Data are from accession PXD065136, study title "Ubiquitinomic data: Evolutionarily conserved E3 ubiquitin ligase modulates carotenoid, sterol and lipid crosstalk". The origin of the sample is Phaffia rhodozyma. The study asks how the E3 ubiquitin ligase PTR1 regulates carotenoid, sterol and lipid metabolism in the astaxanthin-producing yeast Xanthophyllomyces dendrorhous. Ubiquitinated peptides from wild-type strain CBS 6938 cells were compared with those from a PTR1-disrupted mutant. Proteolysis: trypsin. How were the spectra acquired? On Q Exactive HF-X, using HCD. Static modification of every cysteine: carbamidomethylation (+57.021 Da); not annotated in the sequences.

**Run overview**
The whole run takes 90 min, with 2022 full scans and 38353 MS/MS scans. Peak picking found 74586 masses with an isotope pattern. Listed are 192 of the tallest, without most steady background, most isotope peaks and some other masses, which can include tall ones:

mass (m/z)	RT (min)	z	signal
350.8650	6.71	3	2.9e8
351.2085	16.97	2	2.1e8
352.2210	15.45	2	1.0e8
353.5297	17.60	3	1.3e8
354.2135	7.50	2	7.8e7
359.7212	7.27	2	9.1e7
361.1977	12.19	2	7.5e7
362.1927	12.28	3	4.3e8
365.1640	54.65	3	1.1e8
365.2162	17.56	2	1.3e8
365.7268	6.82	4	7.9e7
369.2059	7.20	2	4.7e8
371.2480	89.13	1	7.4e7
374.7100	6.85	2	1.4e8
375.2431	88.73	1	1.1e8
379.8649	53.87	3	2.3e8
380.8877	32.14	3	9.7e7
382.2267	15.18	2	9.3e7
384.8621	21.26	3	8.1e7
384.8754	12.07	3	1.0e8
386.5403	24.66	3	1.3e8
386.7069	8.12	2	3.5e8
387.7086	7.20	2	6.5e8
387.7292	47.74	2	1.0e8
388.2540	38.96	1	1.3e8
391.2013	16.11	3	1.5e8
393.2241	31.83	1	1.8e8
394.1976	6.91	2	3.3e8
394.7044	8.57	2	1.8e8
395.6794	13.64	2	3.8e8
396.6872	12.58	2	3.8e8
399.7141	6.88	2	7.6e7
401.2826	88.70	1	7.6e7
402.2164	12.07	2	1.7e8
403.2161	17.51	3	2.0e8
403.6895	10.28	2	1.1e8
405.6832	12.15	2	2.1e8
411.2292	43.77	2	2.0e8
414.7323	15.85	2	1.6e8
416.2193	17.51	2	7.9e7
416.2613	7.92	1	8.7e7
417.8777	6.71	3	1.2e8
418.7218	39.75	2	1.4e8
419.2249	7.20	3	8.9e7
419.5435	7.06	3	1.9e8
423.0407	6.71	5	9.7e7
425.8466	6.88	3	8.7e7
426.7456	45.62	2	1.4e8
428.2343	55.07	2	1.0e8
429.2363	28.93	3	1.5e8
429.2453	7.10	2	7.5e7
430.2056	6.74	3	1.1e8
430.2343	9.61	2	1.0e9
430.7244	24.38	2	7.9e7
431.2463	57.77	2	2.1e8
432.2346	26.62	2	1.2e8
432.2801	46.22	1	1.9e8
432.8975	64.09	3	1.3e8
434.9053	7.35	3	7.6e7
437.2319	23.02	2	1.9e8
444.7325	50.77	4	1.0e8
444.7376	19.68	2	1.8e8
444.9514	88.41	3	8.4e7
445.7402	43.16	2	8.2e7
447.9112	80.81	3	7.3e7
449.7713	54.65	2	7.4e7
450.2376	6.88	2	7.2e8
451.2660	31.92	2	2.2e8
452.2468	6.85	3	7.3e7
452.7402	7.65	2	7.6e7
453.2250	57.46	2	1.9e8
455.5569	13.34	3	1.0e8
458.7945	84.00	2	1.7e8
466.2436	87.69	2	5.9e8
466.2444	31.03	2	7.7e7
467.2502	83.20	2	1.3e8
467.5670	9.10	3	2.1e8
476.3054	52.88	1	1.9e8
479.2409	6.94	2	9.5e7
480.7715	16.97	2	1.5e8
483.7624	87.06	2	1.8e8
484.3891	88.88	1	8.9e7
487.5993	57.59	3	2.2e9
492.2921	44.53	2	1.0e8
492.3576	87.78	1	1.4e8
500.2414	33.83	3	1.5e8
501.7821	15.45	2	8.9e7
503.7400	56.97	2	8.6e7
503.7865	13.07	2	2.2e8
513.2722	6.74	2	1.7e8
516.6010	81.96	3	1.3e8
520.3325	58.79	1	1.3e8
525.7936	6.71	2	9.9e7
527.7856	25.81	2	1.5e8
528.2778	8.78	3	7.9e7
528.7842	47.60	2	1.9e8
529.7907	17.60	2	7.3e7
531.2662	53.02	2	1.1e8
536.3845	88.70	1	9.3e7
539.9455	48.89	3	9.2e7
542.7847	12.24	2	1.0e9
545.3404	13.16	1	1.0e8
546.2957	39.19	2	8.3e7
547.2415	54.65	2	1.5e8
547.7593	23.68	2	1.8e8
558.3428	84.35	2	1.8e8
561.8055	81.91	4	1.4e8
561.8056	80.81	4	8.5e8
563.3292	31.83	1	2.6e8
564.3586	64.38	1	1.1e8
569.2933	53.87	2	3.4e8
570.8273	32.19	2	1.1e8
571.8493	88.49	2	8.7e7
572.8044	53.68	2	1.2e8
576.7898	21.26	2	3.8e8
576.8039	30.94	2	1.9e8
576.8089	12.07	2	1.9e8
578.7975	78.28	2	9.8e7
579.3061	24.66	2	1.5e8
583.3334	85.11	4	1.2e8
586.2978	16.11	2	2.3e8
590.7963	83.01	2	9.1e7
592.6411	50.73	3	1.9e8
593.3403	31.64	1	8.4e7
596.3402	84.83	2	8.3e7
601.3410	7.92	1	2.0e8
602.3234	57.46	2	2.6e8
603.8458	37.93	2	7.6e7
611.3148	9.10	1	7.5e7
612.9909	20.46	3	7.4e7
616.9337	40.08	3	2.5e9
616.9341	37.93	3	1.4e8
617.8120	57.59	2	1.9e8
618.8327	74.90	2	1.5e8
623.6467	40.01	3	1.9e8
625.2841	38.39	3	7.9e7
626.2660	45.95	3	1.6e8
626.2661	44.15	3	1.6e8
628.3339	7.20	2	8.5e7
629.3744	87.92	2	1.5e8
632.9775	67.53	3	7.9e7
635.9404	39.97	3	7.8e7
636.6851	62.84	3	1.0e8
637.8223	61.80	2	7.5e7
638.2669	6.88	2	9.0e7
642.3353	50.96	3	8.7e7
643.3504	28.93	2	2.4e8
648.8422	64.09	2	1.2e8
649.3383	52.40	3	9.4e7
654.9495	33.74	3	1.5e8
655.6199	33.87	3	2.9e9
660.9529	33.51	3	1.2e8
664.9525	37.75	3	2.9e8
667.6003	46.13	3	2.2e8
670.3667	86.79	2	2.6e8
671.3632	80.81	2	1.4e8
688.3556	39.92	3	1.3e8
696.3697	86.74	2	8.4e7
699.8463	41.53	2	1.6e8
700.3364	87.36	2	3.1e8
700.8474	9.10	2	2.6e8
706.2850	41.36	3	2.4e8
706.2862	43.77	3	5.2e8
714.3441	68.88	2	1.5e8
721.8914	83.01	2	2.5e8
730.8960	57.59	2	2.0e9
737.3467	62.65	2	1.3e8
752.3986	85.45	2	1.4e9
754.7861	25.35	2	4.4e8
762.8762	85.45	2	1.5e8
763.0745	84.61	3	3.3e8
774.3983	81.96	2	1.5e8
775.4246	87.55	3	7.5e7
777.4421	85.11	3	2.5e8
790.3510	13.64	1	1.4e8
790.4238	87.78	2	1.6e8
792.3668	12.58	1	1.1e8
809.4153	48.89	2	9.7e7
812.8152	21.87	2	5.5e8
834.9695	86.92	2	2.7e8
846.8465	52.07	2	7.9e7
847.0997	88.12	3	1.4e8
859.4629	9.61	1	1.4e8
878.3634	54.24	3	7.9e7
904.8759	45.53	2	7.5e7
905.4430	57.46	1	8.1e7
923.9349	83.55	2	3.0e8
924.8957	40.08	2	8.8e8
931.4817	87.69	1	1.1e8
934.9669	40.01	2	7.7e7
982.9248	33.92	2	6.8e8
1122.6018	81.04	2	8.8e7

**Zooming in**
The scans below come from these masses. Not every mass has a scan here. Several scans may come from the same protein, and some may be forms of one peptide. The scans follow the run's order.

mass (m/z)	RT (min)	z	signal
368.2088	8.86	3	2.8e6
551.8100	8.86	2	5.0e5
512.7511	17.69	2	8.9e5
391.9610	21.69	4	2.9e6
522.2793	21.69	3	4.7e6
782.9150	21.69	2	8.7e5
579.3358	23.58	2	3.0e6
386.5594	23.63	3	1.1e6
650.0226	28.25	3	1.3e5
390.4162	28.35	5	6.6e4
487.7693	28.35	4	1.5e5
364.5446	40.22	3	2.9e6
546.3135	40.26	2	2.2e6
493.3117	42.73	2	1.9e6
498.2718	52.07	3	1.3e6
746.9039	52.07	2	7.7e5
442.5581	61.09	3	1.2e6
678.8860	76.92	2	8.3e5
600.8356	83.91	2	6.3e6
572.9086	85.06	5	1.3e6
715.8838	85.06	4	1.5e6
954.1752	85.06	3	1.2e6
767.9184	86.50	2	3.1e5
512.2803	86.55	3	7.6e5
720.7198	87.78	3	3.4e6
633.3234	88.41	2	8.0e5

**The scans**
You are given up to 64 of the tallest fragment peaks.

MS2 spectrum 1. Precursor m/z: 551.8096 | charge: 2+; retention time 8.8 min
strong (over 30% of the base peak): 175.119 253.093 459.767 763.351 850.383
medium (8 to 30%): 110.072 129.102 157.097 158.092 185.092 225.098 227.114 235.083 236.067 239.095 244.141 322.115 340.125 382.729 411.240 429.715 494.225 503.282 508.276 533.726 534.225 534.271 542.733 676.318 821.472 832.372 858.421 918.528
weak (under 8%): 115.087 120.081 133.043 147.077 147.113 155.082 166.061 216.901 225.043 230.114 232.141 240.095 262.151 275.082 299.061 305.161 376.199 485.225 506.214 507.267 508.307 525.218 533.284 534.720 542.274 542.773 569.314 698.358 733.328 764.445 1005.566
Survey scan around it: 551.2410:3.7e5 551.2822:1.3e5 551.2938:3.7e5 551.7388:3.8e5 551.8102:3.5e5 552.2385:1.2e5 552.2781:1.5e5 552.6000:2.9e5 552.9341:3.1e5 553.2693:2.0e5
Ions assigned: y1 175.119; y5 764.445; y5++ 382.729; y6 821.472; y6++ 411.240; y7 918.528; y7++ 459.767; y8 1005.566; y8++ 503.282; b2 185.092; y1-NH3 158.092; a2 157.097; imm(H) 110.072
Best match: PSPGPHK(gg)LR
Conf.: 99%

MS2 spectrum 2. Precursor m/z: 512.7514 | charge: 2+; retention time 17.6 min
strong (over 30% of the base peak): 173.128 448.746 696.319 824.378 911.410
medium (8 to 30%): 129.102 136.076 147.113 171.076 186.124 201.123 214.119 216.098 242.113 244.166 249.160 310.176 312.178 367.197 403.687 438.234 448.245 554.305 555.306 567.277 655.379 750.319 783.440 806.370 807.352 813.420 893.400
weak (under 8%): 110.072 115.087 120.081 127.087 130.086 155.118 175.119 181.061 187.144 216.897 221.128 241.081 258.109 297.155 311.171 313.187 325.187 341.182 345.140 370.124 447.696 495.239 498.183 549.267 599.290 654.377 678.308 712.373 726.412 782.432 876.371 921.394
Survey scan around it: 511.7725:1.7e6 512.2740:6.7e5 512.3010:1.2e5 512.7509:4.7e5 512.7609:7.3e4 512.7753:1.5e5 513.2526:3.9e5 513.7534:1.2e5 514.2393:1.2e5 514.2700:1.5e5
Ions assigned: y1 147.113; y2 310.176; y3 367.197; y4 438.234; y5 567.277; y6 696.319; y7 824.378; y8 911.410; b2 201.123; y1-H2O 129.102; y1-NH3 130.086; y5-H2O 549.267; y6-H2O 678.308; y7-H2O 806.370; y7-NH3 807.352; y7-H2O++ 403.687; y8-H2O 893.400; y8-NH3++ 447.696; b3-H2O 311.171; a2 173.128; int SQ 216.098; int QE 258.109; int SQE 345.140; imm(Y) 136.076
Best match: ISQEEAGYK
Conf.: 99%

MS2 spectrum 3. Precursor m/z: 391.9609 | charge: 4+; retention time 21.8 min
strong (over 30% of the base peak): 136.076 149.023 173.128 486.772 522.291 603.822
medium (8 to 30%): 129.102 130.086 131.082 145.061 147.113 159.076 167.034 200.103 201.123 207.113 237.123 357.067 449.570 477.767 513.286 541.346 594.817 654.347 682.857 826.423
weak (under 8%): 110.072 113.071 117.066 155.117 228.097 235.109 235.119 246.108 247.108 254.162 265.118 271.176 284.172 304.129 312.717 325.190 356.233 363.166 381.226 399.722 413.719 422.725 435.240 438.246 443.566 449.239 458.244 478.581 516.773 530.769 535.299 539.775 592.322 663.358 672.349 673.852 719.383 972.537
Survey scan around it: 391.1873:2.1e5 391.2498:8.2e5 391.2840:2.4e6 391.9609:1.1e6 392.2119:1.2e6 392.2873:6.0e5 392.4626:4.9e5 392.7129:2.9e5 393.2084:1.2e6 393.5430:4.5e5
Ions assigned: y1 147.113; y2 284.172; y3 381.226; y4 438.246; y5 535.299; y7 719.383; y9 972.537; y9++ 486.772; y10++ 522.291; y11++ 603.822; y12++ 654.347; y13++ 682.857; b2 201.123; y1-H2O 129.102; y1-NH3 130.086; y9-H2O++ 477.767; y10-H2O++ 513.286; y11-H2O++ 594.817; y13-H2O++ 673.852; a2 173.128; int SG-CO 117.066; int GT-CO 131.082; int SG 145.061; int GT 159.076; int YA-CO 207.113; int SGT-H2O 228.097; int YA 235.109; int PH 235.119; int TY-CO 237.123; int SGT 246.108; int TY-H2O 247.108; int PR 254.162; int TY 265.118; int PRPSPG 592.322; imm(H) 110.072; imm(Y) 136.076
Best match: LSGTYAPRPSPGPHK
Conf.: 99%

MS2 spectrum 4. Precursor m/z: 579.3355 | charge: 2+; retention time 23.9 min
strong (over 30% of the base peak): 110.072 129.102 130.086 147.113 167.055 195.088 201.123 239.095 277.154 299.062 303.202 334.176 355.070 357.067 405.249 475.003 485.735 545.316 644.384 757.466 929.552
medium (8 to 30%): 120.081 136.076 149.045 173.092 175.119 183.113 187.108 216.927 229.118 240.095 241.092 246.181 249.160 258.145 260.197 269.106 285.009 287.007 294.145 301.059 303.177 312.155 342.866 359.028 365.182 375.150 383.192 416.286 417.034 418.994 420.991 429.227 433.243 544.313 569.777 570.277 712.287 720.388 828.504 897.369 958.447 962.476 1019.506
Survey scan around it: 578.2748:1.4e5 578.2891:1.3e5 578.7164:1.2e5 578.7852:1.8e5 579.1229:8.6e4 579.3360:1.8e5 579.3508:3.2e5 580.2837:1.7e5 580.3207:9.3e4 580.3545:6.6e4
Ions assigned: y1 175.119; y2 303.177; y3 545.316; y4 644.384; y5 757.466; y6 828.504; y7 929.552; b2 229.118; b3-H2O 312.155; b4-H2O 383.192; a2 201.123
Best match: EVTAIVK(gg)QR
Conf.: 99%

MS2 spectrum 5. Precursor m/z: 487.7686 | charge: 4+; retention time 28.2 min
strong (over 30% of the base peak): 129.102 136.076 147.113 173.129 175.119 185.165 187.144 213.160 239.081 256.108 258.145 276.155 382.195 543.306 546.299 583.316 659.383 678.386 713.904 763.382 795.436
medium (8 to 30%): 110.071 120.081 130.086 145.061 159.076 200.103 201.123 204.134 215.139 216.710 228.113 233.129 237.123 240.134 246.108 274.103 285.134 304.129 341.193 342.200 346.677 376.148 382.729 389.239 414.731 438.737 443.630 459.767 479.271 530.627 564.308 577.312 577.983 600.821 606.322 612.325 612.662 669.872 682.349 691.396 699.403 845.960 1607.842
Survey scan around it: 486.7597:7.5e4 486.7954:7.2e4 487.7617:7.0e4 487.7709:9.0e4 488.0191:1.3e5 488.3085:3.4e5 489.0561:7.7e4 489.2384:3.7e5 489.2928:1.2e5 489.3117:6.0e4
Compared with scan 1, this peptide measures about 845.44 Da heavier. The peaks in common include that scan's y1, y5++ and y7++.
Ions assigned: y1 175.119; y5++ 382.729; y7++ 459.767; y11++ 678.386; y12++ 713.904; y13++ 795.436; y13+++ 530.627; y14++ 845.960; y14+++ 564.308; y15+++ 583.316; y16+++ 612.325; b2 201.123; b3 258.145; y11-NH3++ 669.872; b3-H2O 240.134; a2 173.129; int SGT 246.108; int RPS 341.193; imm(H) 110.071; imm(Y) 136.076; y16+++ M+1 612.662
Best match: LSGTYAPRPSPGPHK(gg)LR
Conf.: 99%

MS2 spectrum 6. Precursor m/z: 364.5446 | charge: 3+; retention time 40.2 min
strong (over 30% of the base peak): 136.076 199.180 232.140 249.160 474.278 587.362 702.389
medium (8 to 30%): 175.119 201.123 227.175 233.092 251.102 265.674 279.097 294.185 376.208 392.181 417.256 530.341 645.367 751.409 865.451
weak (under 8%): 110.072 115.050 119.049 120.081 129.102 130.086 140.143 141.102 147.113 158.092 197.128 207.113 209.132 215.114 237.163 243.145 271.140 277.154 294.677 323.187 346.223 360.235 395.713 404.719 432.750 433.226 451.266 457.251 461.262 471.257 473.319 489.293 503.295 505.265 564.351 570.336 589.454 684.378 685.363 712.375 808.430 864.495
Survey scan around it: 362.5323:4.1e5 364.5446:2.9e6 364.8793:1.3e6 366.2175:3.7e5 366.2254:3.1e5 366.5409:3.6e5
Ions assigned: y1 175.119; y2 232.140; y3 474.278; y4 587.362; y4++ 294.185; y5 702.389; y6 865.451; y6++ 433.226; b2 227.175; b4 505.265; y1-NH3 158.092; y2-NH3 215.114; y3-NH3 457.251; y4-NH3 570.336; y5-H2O 684.378; y5-NH3 685.363; a2 199.180; int LY-CO 249.160; int YD-CO 251.102; int LY 277.154; int YD 279.097; int LYD 392.181; int DIK(gg) 471.257; imm(Y) 136.076
Best match: ILYDIK(gg)GR
Conf.: 99%

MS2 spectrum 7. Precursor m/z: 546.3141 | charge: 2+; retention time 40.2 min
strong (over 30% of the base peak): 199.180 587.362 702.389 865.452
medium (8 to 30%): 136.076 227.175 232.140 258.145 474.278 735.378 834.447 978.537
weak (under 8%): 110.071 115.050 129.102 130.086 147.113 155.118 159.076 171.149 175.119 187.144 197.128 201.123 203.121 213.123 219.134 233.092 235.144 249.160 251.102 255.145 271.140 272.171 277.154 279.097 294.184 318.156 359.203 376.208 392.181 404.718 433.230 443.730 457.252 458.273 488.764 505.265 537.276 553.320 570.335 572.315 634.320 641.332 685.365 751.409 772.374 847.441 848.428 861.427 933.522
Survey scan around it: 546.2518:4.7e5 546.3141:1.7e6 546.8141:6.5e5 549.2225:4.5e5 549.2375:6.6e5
The same neutral mass as scan 6, at another charge and at about the same time. The peaks in common include scan 6's y1, y2, y3, y4, y4++, y5, y6 and y6++.
Ions assigned: y1 175.119; y2 232.140; y3 474.278; y4 587.362; y4++ 294.184; y5 702.389; y6 865.452; y6++ 433.230; y7 978.537; b2 227.175; b4 505.265; y3-NH3 457.252; y4-NH3 570.335; y5-NH3 685.365; y6-H2O 847.441; y6-NH3 848.428; a2 199.180; int LY-CO 249.160; int YD-CO 251.102; int LY 277.154; int YD 279.097; int LYD 392.181; imm(Y) 136.076
Best match: ILYDIK(gg)GR
Conf.: 99%
Further peaks fit a co-eluting peptide: TGVVYNVSPR, 2+, precursor 546.30. Ions: b2 159.076; b3 258.145; y2 272.171; y3 359.203; y4 458.273; y5 572.315; b6 634.320; y6 735.378; y7 834.447

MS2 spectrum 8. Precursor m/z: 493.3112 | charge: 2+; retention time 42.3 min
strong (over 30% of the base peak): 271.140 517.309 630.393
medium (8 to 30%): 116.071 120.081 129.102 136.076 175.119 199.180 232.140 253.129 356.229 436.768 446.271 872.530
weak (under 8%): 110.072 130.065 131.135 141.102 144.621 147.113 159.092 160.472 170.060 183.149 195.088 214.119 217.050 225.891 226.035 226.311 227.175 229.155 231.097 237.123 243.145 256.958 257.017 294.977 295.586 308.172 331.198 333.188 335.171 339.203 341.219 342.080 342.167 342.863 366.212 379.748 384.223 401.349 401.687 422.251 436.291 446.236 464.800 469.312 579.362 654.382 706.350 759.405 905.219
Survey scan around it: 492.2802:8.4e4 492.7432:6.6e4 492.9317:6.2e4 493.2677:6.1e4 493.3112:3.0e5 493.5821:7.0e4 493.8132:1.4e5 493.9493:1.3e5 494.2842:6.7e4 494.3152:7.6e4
Ions assigned: y1 175.119; y2 232.140; y3 333.188; y4 446.271; y5 517.309; y6 630.393; y7 872.530; y7++ 436.768; b2 356.229; b3 469.312; b2-NH3 339.203
Best match: LK(gg)LALTGR
Conf.: 99%

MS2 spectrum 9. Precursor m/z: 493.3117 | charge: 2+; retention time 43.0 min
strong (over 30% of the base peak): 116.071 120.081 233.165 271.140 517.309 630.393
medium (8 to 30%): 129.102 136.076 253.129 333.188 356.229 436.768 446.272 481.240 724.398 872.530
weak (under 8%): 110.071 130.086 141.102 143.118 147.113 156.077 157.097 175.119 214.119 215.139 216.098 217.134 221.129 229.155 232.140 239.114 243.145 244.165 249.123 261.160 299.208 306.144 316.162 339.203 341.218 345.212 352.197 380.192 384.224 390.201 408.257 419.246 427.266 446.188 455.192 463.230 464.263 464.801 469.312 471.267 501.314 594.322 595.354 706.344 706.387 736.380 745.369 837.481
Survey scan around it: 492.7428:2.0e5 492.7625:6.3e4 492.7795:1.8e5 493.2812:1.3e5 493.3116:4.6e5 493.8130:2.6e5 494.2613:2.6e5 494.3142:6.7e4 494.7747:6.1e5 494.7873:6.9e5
Same precursor as scan 8. The peaks in common include that scan's y1, y2, y3, y4, y5, y6, y7 and y7++.
Ions assigned: y1 175.119; y2 232.140; y3 333.188; y4 446.272; y5 517.309; y6 630.393; y7 872.530; y7++ 436.768; b2 356.229; b3 469.312; y3-NH3 316.162; b2-NH3 339.203; int K(gg)LA 427.266
Best match: LK(gg)LALTGR
Conf.: 99%
Further peaks fit a co-eluting peptide: FIEIHTPK, 2+, precursor 492.78. Ions: y1 147.113; y2 244.165; b2 261.160; y3 345.212; b3 390.201; y5 595.354; y6 724.398; y7 837.481

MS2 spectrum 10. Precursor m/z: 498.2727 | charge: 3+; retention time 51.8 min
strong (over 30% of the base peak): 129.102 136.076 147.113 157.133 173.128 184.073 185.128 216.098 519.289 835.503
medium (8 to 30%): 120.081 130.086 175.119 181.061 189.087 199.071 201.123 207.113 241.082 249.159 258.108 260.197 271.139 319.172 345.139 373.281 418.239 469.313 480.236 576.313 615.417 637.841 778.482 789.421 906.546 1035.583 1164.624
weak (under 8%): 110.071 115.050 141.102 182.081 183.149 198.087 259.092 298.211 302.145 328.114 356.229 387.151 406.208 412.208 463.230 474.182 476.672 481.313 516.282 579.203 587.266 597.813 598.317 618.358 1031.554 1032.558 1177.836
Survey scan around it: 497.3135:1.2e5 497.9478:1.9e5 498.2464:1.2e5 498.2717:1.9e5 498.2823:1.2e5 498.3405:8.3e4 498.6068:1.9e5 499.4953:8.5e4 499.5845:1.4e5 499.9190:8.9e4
Relative to scan 2, the neutral mass is about 468.31 Da heavier. The peaks in common include scan 2's b2 and y1. Shifted by that mass: scan 2's y2 to 778.482 (y5 here), y3 to 835.503 (y6 here), y4 to 906.546 (y7 here), y5 to 1035.583 (y8 here), y6 to 1164.624 (y9 here).
Ions assigned: y1 147.113; y2 260.197; y3 373.281; y4 615.417; y5 778.482; y6 835.503; y7 906.546; y8 1035.583; y9 1164.624; b2 201.123; b5 587.266; y1-H2O 129.102; y1-NH3 130.086; y10-H2O++ 637.841; a2 173.128; int EAG 258.108; int SQE 345.139; int QEE 387.151; int GYK(gg) 463.230; int K(gg)LL 469.313; int SQEE 474.182; int YK(gg)L 519.289; int GYK(gg)L 576.313; imm(Y) 136.076
Best match: ISQEEAGYK(gg)LLK
Conf.: 99%

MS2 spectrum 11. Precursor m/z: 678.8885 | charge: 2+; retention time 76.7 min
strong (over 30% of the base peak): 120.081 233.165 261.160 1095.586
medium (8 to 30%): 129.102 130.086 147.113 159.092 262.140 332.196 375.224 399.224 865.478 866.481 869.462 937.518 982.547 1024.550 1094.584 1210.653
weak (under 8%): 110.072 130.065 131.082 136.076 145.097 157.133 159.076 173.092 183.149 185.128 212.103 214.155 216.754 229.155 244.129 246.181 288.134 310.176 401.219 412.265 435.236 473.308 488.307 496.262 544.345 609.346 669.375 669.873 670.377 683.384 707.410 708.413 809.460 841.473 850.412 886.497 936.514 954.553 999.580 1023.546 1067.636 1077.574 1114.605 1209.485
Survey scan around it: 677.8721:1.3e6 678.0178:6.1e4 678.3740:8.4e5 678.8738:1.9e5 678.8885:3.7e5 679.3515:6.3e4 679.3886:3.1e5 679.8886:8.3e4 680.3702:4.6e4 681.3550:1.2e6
Ions assigned: y1 147.113; y2 262.140; y3 375.224; y4 488.307; b4 412.265; b7 683.384; b8 869.462; b8++ 435.236; b9 982.547; b11 1210.653; y1-H2O 129.102; y1-NH3 130.086; y2-H2O 244.129; a8 841.473; a9 954.553; parent-H2O++ 669.873; parent-NH3++ 670.377; imm(W) 159.092
Best match: RLAAPSSWLLDK
Conf.: 80%

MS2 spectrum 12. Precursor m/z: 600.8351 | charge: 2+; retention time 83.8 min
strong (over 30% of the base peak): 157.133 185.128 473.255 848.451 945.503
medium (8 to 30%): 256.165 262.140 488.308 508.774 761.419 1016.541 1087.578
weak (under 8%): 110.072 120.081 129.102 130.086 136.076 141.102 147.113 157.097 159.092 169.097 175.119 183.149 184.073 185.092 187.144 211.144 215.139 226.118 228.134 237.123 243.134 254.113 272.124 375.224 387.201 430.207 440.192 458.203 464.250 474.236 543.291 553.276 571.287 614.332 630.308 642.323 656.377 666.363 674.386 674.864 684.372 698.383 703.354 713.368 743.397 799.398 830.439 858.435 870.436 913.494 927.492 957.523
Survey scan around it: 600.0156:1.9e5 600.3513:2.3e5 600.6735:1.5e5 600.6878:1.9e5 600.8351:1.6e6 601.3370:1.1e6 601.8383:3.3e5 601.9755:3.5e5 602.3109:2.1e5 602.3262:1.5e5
Ions assigned: y1 147.113; y2 262.140; y3 375.224; y4 488.308; y5 674.386; y6 761.419; y7 848.451; y8 945.503; y8++ 473.255; y9 1016.541; y9++ 508.774; y10 1087.578; b2 185.128; b3 256.165; b7 713.368; y1-H2O 129.102; y1-NH3 130.086; y5-H2O 656.377; y7-H2O 830.439; y8-H2O 927.492; y8-H2O++ 464.250; a2 157.133; int AP-CO 141.102; int PS-CO 157.097; int AP 169.097; int PS 185.092; int PSS-H2O 254.113; int PSS 272.124; int SWL 387.201; int PSSW 458.203; int SSWL 474.236; int PSSWL 571.287; int PSSWLL 684.372; imm(W) 159.092
Best match: LAAPSSWLLDK
Conf.: 99%

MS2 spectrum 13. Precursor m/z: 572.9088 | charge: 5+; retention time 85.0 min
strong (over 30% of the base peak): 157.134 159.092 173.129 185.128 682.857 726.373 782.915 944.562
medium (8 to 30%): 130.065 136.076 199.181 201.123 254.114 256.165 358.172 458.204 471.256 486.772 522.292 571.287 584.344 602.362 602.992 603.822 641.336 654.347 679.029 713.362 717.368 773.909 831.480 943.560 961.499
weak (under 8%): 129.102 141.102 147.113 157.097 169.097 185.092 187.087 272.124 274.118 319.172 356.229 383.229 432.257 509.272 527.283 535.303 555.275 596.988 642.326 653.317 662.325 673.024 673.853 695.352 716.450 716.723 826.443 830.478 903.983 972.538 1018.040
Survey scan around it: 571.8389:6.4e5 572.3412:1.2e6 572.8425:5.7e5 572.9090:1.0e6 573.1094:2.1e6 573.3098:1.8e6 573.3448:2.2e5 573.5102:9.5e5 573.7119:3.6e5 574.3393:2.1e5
Relative to scan 3, this peptide measures about 1295.69 Da heavier. Shared peaks include that scan's y1, y5, y9, y9++, y10++, y11++, y12++ and y13++.
Ions assigned: y1 147.113; y5 535.303; y9 972.538; y9++ 486.772; y10++ 522.292; y11++ 603.822; y12++ 654.347; y13++ 682.857; y14++ 726.373; y15++ 782.915; y16++ 903.983; y16+++ 602.992; y17++ 961.499; y17+++ 641.336; y18++ 1018.040; y18+++ 679.029; y19+++ 716.723; b2 185.128; b3 256.165; b6 527.283; b7 713.362; b8 826.443; y1-H2O 129.102; y13-H2O++ 673.853; y14-H2O++ 717.368; y15-H2O++ 773.909; b6-H2O 509.272; b7-H2O 695.352; a2 157.134; int AP-CO 141.102; int PS-CO 157.097; int AP 169.097; int LS-CO 173.129; int PS 185.092; int LS 201.123; int PSS-H2O 254.114; int PSS 272.124; int SW 274.118; int K(gg)L 356.229; int DK(gg) 358.172; int PSSW 458.204; int LDK(gg) 471.256; int PSSWL 571.287; int LLDK(gg) 584.344; imm(Y) 136.076; imm(W) 159.092
Best match: LAAPSSWLLDK(gg)LSGTYAPRPSPGPHK
Conf.: 99%

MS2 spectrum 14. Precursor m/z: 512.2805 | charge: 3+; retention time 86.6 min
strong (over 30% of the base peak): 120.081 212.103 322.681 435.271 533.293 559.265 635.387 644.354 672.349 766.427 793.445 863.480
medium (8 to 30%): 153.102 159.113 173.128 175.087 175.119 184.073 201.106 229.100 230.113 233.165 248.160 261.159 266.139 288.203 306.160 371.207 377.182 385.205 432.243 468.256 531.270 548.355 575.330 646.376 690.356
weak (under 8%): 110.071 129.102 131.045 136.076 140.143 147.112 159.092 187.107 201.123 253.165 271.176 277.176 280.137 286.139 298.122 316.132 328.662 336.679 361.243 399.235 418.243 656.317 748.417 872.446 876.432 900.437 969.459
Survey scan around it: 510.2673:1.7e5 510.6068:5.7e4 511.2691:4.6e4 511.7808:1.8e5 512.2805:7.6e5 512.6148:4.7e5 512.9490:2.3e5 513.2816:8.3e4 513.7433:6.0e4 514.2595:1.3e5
Ions assigned: y1 175.119; y2 288.203; y3 435.271; y4 548.355; y5 635.387; y6 766.427; y7 863.480; y7++ 432.243; b3 399.235; b4 559.265; b4++ 280.137; b5 672.349; b5++ 336.679; b6++ 385.205; b7 900.437; y2-NH3 271.176; y3-NH3 418.243; y6-H2O 748.417; b2-NH3 253.165; b8-H2O 969.459; a4 531.270; a5 644.354; a7 872.446; int SI-CO 173.128; int PM-CO 201.106; int SI 201.123; int PM 229.100; int IF-CO 233.165; int IF 261.159; int PMS-H2O 298.122; int PMS 316.132; imm(F) 120.081
Best match: LRECLPMSIFLR
Conf.: 99%

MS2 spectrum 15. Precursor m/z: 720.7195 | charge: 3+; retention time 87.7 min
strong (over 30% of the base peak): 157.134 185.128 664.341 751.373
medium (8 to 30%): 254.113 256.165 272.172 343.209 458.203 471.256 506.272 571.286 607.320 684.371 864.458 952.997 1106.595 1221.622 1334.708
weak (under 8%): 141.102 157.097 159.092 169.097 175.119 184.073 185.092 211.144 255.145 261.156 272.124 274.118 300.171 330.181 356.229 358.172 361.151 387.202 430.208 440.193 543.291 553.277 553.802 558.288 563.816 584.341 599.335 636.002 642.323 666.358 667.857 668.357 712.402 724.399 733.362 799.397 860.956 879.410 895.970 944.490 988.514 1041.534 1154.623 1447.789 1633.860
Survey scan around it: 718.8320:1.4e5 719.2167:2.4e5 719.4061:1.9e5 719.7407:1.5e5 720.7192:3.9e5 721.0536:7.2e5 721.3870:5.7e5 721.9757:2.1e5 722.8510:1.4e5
Relative to scan 13, the neutral mass is about 700.37 Da lighter. Recurring here: scan 13's b2 and b3. Shifted by that mass, divided by the ion's charge: scan 13's y9 to 272.172 (y2 here), y16++ to 553.802 (y9++ here), y18++ to 667.857 (y11++ here).
Ions assigned: y1 175.119; y2 272.172; y3 343.209; y4 506.272; y5 607.320; y6 664.341; y7 751.373; y8 864.458; y9 1106.595; y9++ 553.802; y10 1221.622; y11 1334.708; y11++ 667.857; y12 1447.789; y12++ 724.399; y13 1633.860; y14++ 860.956; y16++ 952.997; y17++ 988.514; b2 185.128; b3 256.165; y2-NH3 255.145; y7-H2O 733.362; y16-NH3++ 944.490; a2 157.134; int AP-CO 141.102; int PS-CO 157.097; int AP 169.097; int PS 185.092; int PSS-H2O 254.113; int PSS 272.124; int SW 274.118; int WL 300.171; int K(gg)L 356.229; int DK(gg) 358.172; int SSW 361.151; int SWL 387.202; int PSSW 458.203; int LDK(gg) 471.256; int DK(gg)LS 558.288; int PSSWL 571.286; int LLDK(gg) 584.341; int PSSWLL 684.371; imm(W) 159.092; y11++ M+1 668.357
Best match: LAAPSSWLLDK(gg)LSGTYAPR
Conf.: 99%

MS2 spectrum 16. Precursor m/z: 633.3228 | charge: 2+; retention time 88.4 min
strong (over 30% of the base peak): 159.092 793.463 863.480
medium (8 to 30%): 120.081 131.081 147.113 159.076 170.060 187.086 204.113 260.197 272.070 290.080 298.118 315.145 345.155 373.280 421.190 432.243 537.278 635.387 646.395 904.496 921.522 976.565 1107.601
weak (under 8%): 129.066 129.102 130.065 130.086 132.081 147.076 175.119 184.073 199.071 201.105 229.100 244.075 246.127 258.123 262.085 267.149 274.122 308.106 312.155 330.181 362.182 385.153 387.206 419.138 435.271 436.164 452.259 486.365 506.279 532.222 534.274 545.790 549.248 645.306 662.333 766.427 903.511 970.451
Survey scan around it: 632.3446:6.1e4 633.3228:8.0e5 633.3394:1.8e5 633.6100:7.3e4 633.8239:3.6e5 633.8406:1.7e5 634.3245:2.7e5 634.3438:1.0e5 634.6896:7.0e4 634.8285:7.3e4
Relative to scan 14, this peptide measures about 269.19 Da lighter. Recurring here: scan 14's y1, y3, y5, y6, y7 and y7++. Moved by the same mass: that scan's b4 to 290.080 (b2 here).
Ions assigned: y1 175.119; y3 435.271; y5 635.387; y6 766.427; y7 863.480; y7++ 432.243; y8 976.565; b2 290.080; b2-H2O 272.070; b3-H2O 385.153; a2 262.085; imm(F) 120.081
Best match: ECLPMSIFLR
Conf.: 99%

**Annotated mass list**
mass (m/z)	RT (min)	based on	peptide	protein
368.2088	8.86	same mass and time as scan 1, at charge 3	PSPGPHK(gg)LR	40S ribosomal protein S4 (A0A0F7SUM4)
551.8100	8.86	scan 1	PSPGPHK(gg)LR	40S ribosomal protein S4 (A0A0F7SUM4)
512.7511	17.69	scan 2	ISQEEAGYK	40S ribosomal protein S4 (A0A0F7SUM4)
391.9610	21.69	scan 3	LSGTYAPRPSPGPHK	40S ribosomal protein S4 (A0A0F7SUM4)
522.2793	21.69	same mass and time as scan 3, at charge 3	LSGTYAPRPSPGPHK	40S ribosomal protein S4 (A0A0F7SUM4)
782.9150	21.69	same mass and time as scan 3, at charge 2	LSGTYAPRPSPGPHK	40S ribosomal protein S4 (A0A0F7SUM4)
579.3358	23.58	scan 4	EVTAIVK(gg)QR	40S ribosomal protein S4 (A0A0F7SUM4)
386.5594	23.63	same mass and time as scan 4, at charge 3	EVTAIVK(gg)QR	40S ribosomal protein S4 (A0A0F7SUM4)
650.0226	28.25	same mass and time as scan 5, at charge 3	LSGTYAPRPSPGPHK(gg)LR	40S ribosomal protein S4 (A0A0F7SUM4)
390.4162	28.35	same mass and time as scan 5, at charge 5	LSGTYAPRPSPGPHK(gg)LR	40S ribosomal protein S4 (A0A0F7SUM4)
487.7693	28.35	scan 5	LSGTYAPRPSPGPHK(gg)LR	40S ribosomal protein S4 (A0A0F7SUM4)
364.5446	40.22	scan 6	ILYDIK(gg)GR	40S ribosomal protein S4 (A0A0F7SUM4)
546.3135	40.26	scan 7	ILYDIK(gg)GR	40S ribosomal protein S4 (A0A0F7SUM4)
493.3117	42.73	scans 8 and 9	LK(gg)LALTGR	40S ribosomal protein S4 (A0A0F7SUM4)
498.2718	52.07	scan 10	ISQEEAGYK(gg)LLK	40S ribosomal protein S4 (A0A0F7SUM4)
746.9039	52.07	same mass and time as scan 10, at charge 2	ISQEEAGYK(gg)LLK	40S ribosomal protein S4 (A0A0F7SUM4)
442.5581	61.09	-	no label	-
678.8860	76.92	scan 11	RLAAPSSWLLDK (uncertain)	40S ribosomal protein S4 (A0A0F7SUM4), if the peptide is right
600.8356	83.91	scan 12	LAAPSSWLLDK	40S ribosomal protein S4 (A0A0F7SUM4)
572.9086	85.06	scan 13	LAAPSSWLLDK(gg)LSGTYAPRPSPGPHK	40S ribosomal protein S4 (A0A0F7SUM4)
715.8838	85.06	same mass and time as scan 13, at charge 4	LAAPSSWLLDK(gg)LSGTYAPRPSPGPHK	40S ribosomal protein S4 (A0A0F7SUM4)
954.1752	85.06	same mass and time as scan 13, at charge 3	LAAPSSWLLDK(gg)LSGTYAPRPSPGPHK	40S ribosomal protein S4 (A0A0F7SUM4)
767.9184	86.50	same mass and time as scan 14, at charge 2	LRECLPMSIFLR	40S ribosomal protein S4 (A0A0F7SUM4)
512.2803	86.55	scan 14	LRECLPMSIFLR	40S ribosomal protein S4 (A0A0F7SUM4)
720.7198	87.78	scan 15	LAAPSSWLLDK(gg)LSGTYAPR	40S ribosomal protein S4 (A0A0F7SUM4)
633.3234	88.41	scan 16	ECLPMSIFLR	40S ribosomal protein S4 (A0A0F7SUM4)

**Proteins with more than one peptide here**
- Scans 1, 2, 3, 4, 5, 6, 7, 8, 9, 10, 12, 13, 14, 15 and 16: 13 peptides of 40S ribosomal protein S4 (A0A0F7SUM4, Phaffia rhodozyma). These scans cover residues 12-49, 52-68, 101-108 and 114-125 of its 261 residues. Scan 11 may belong here too.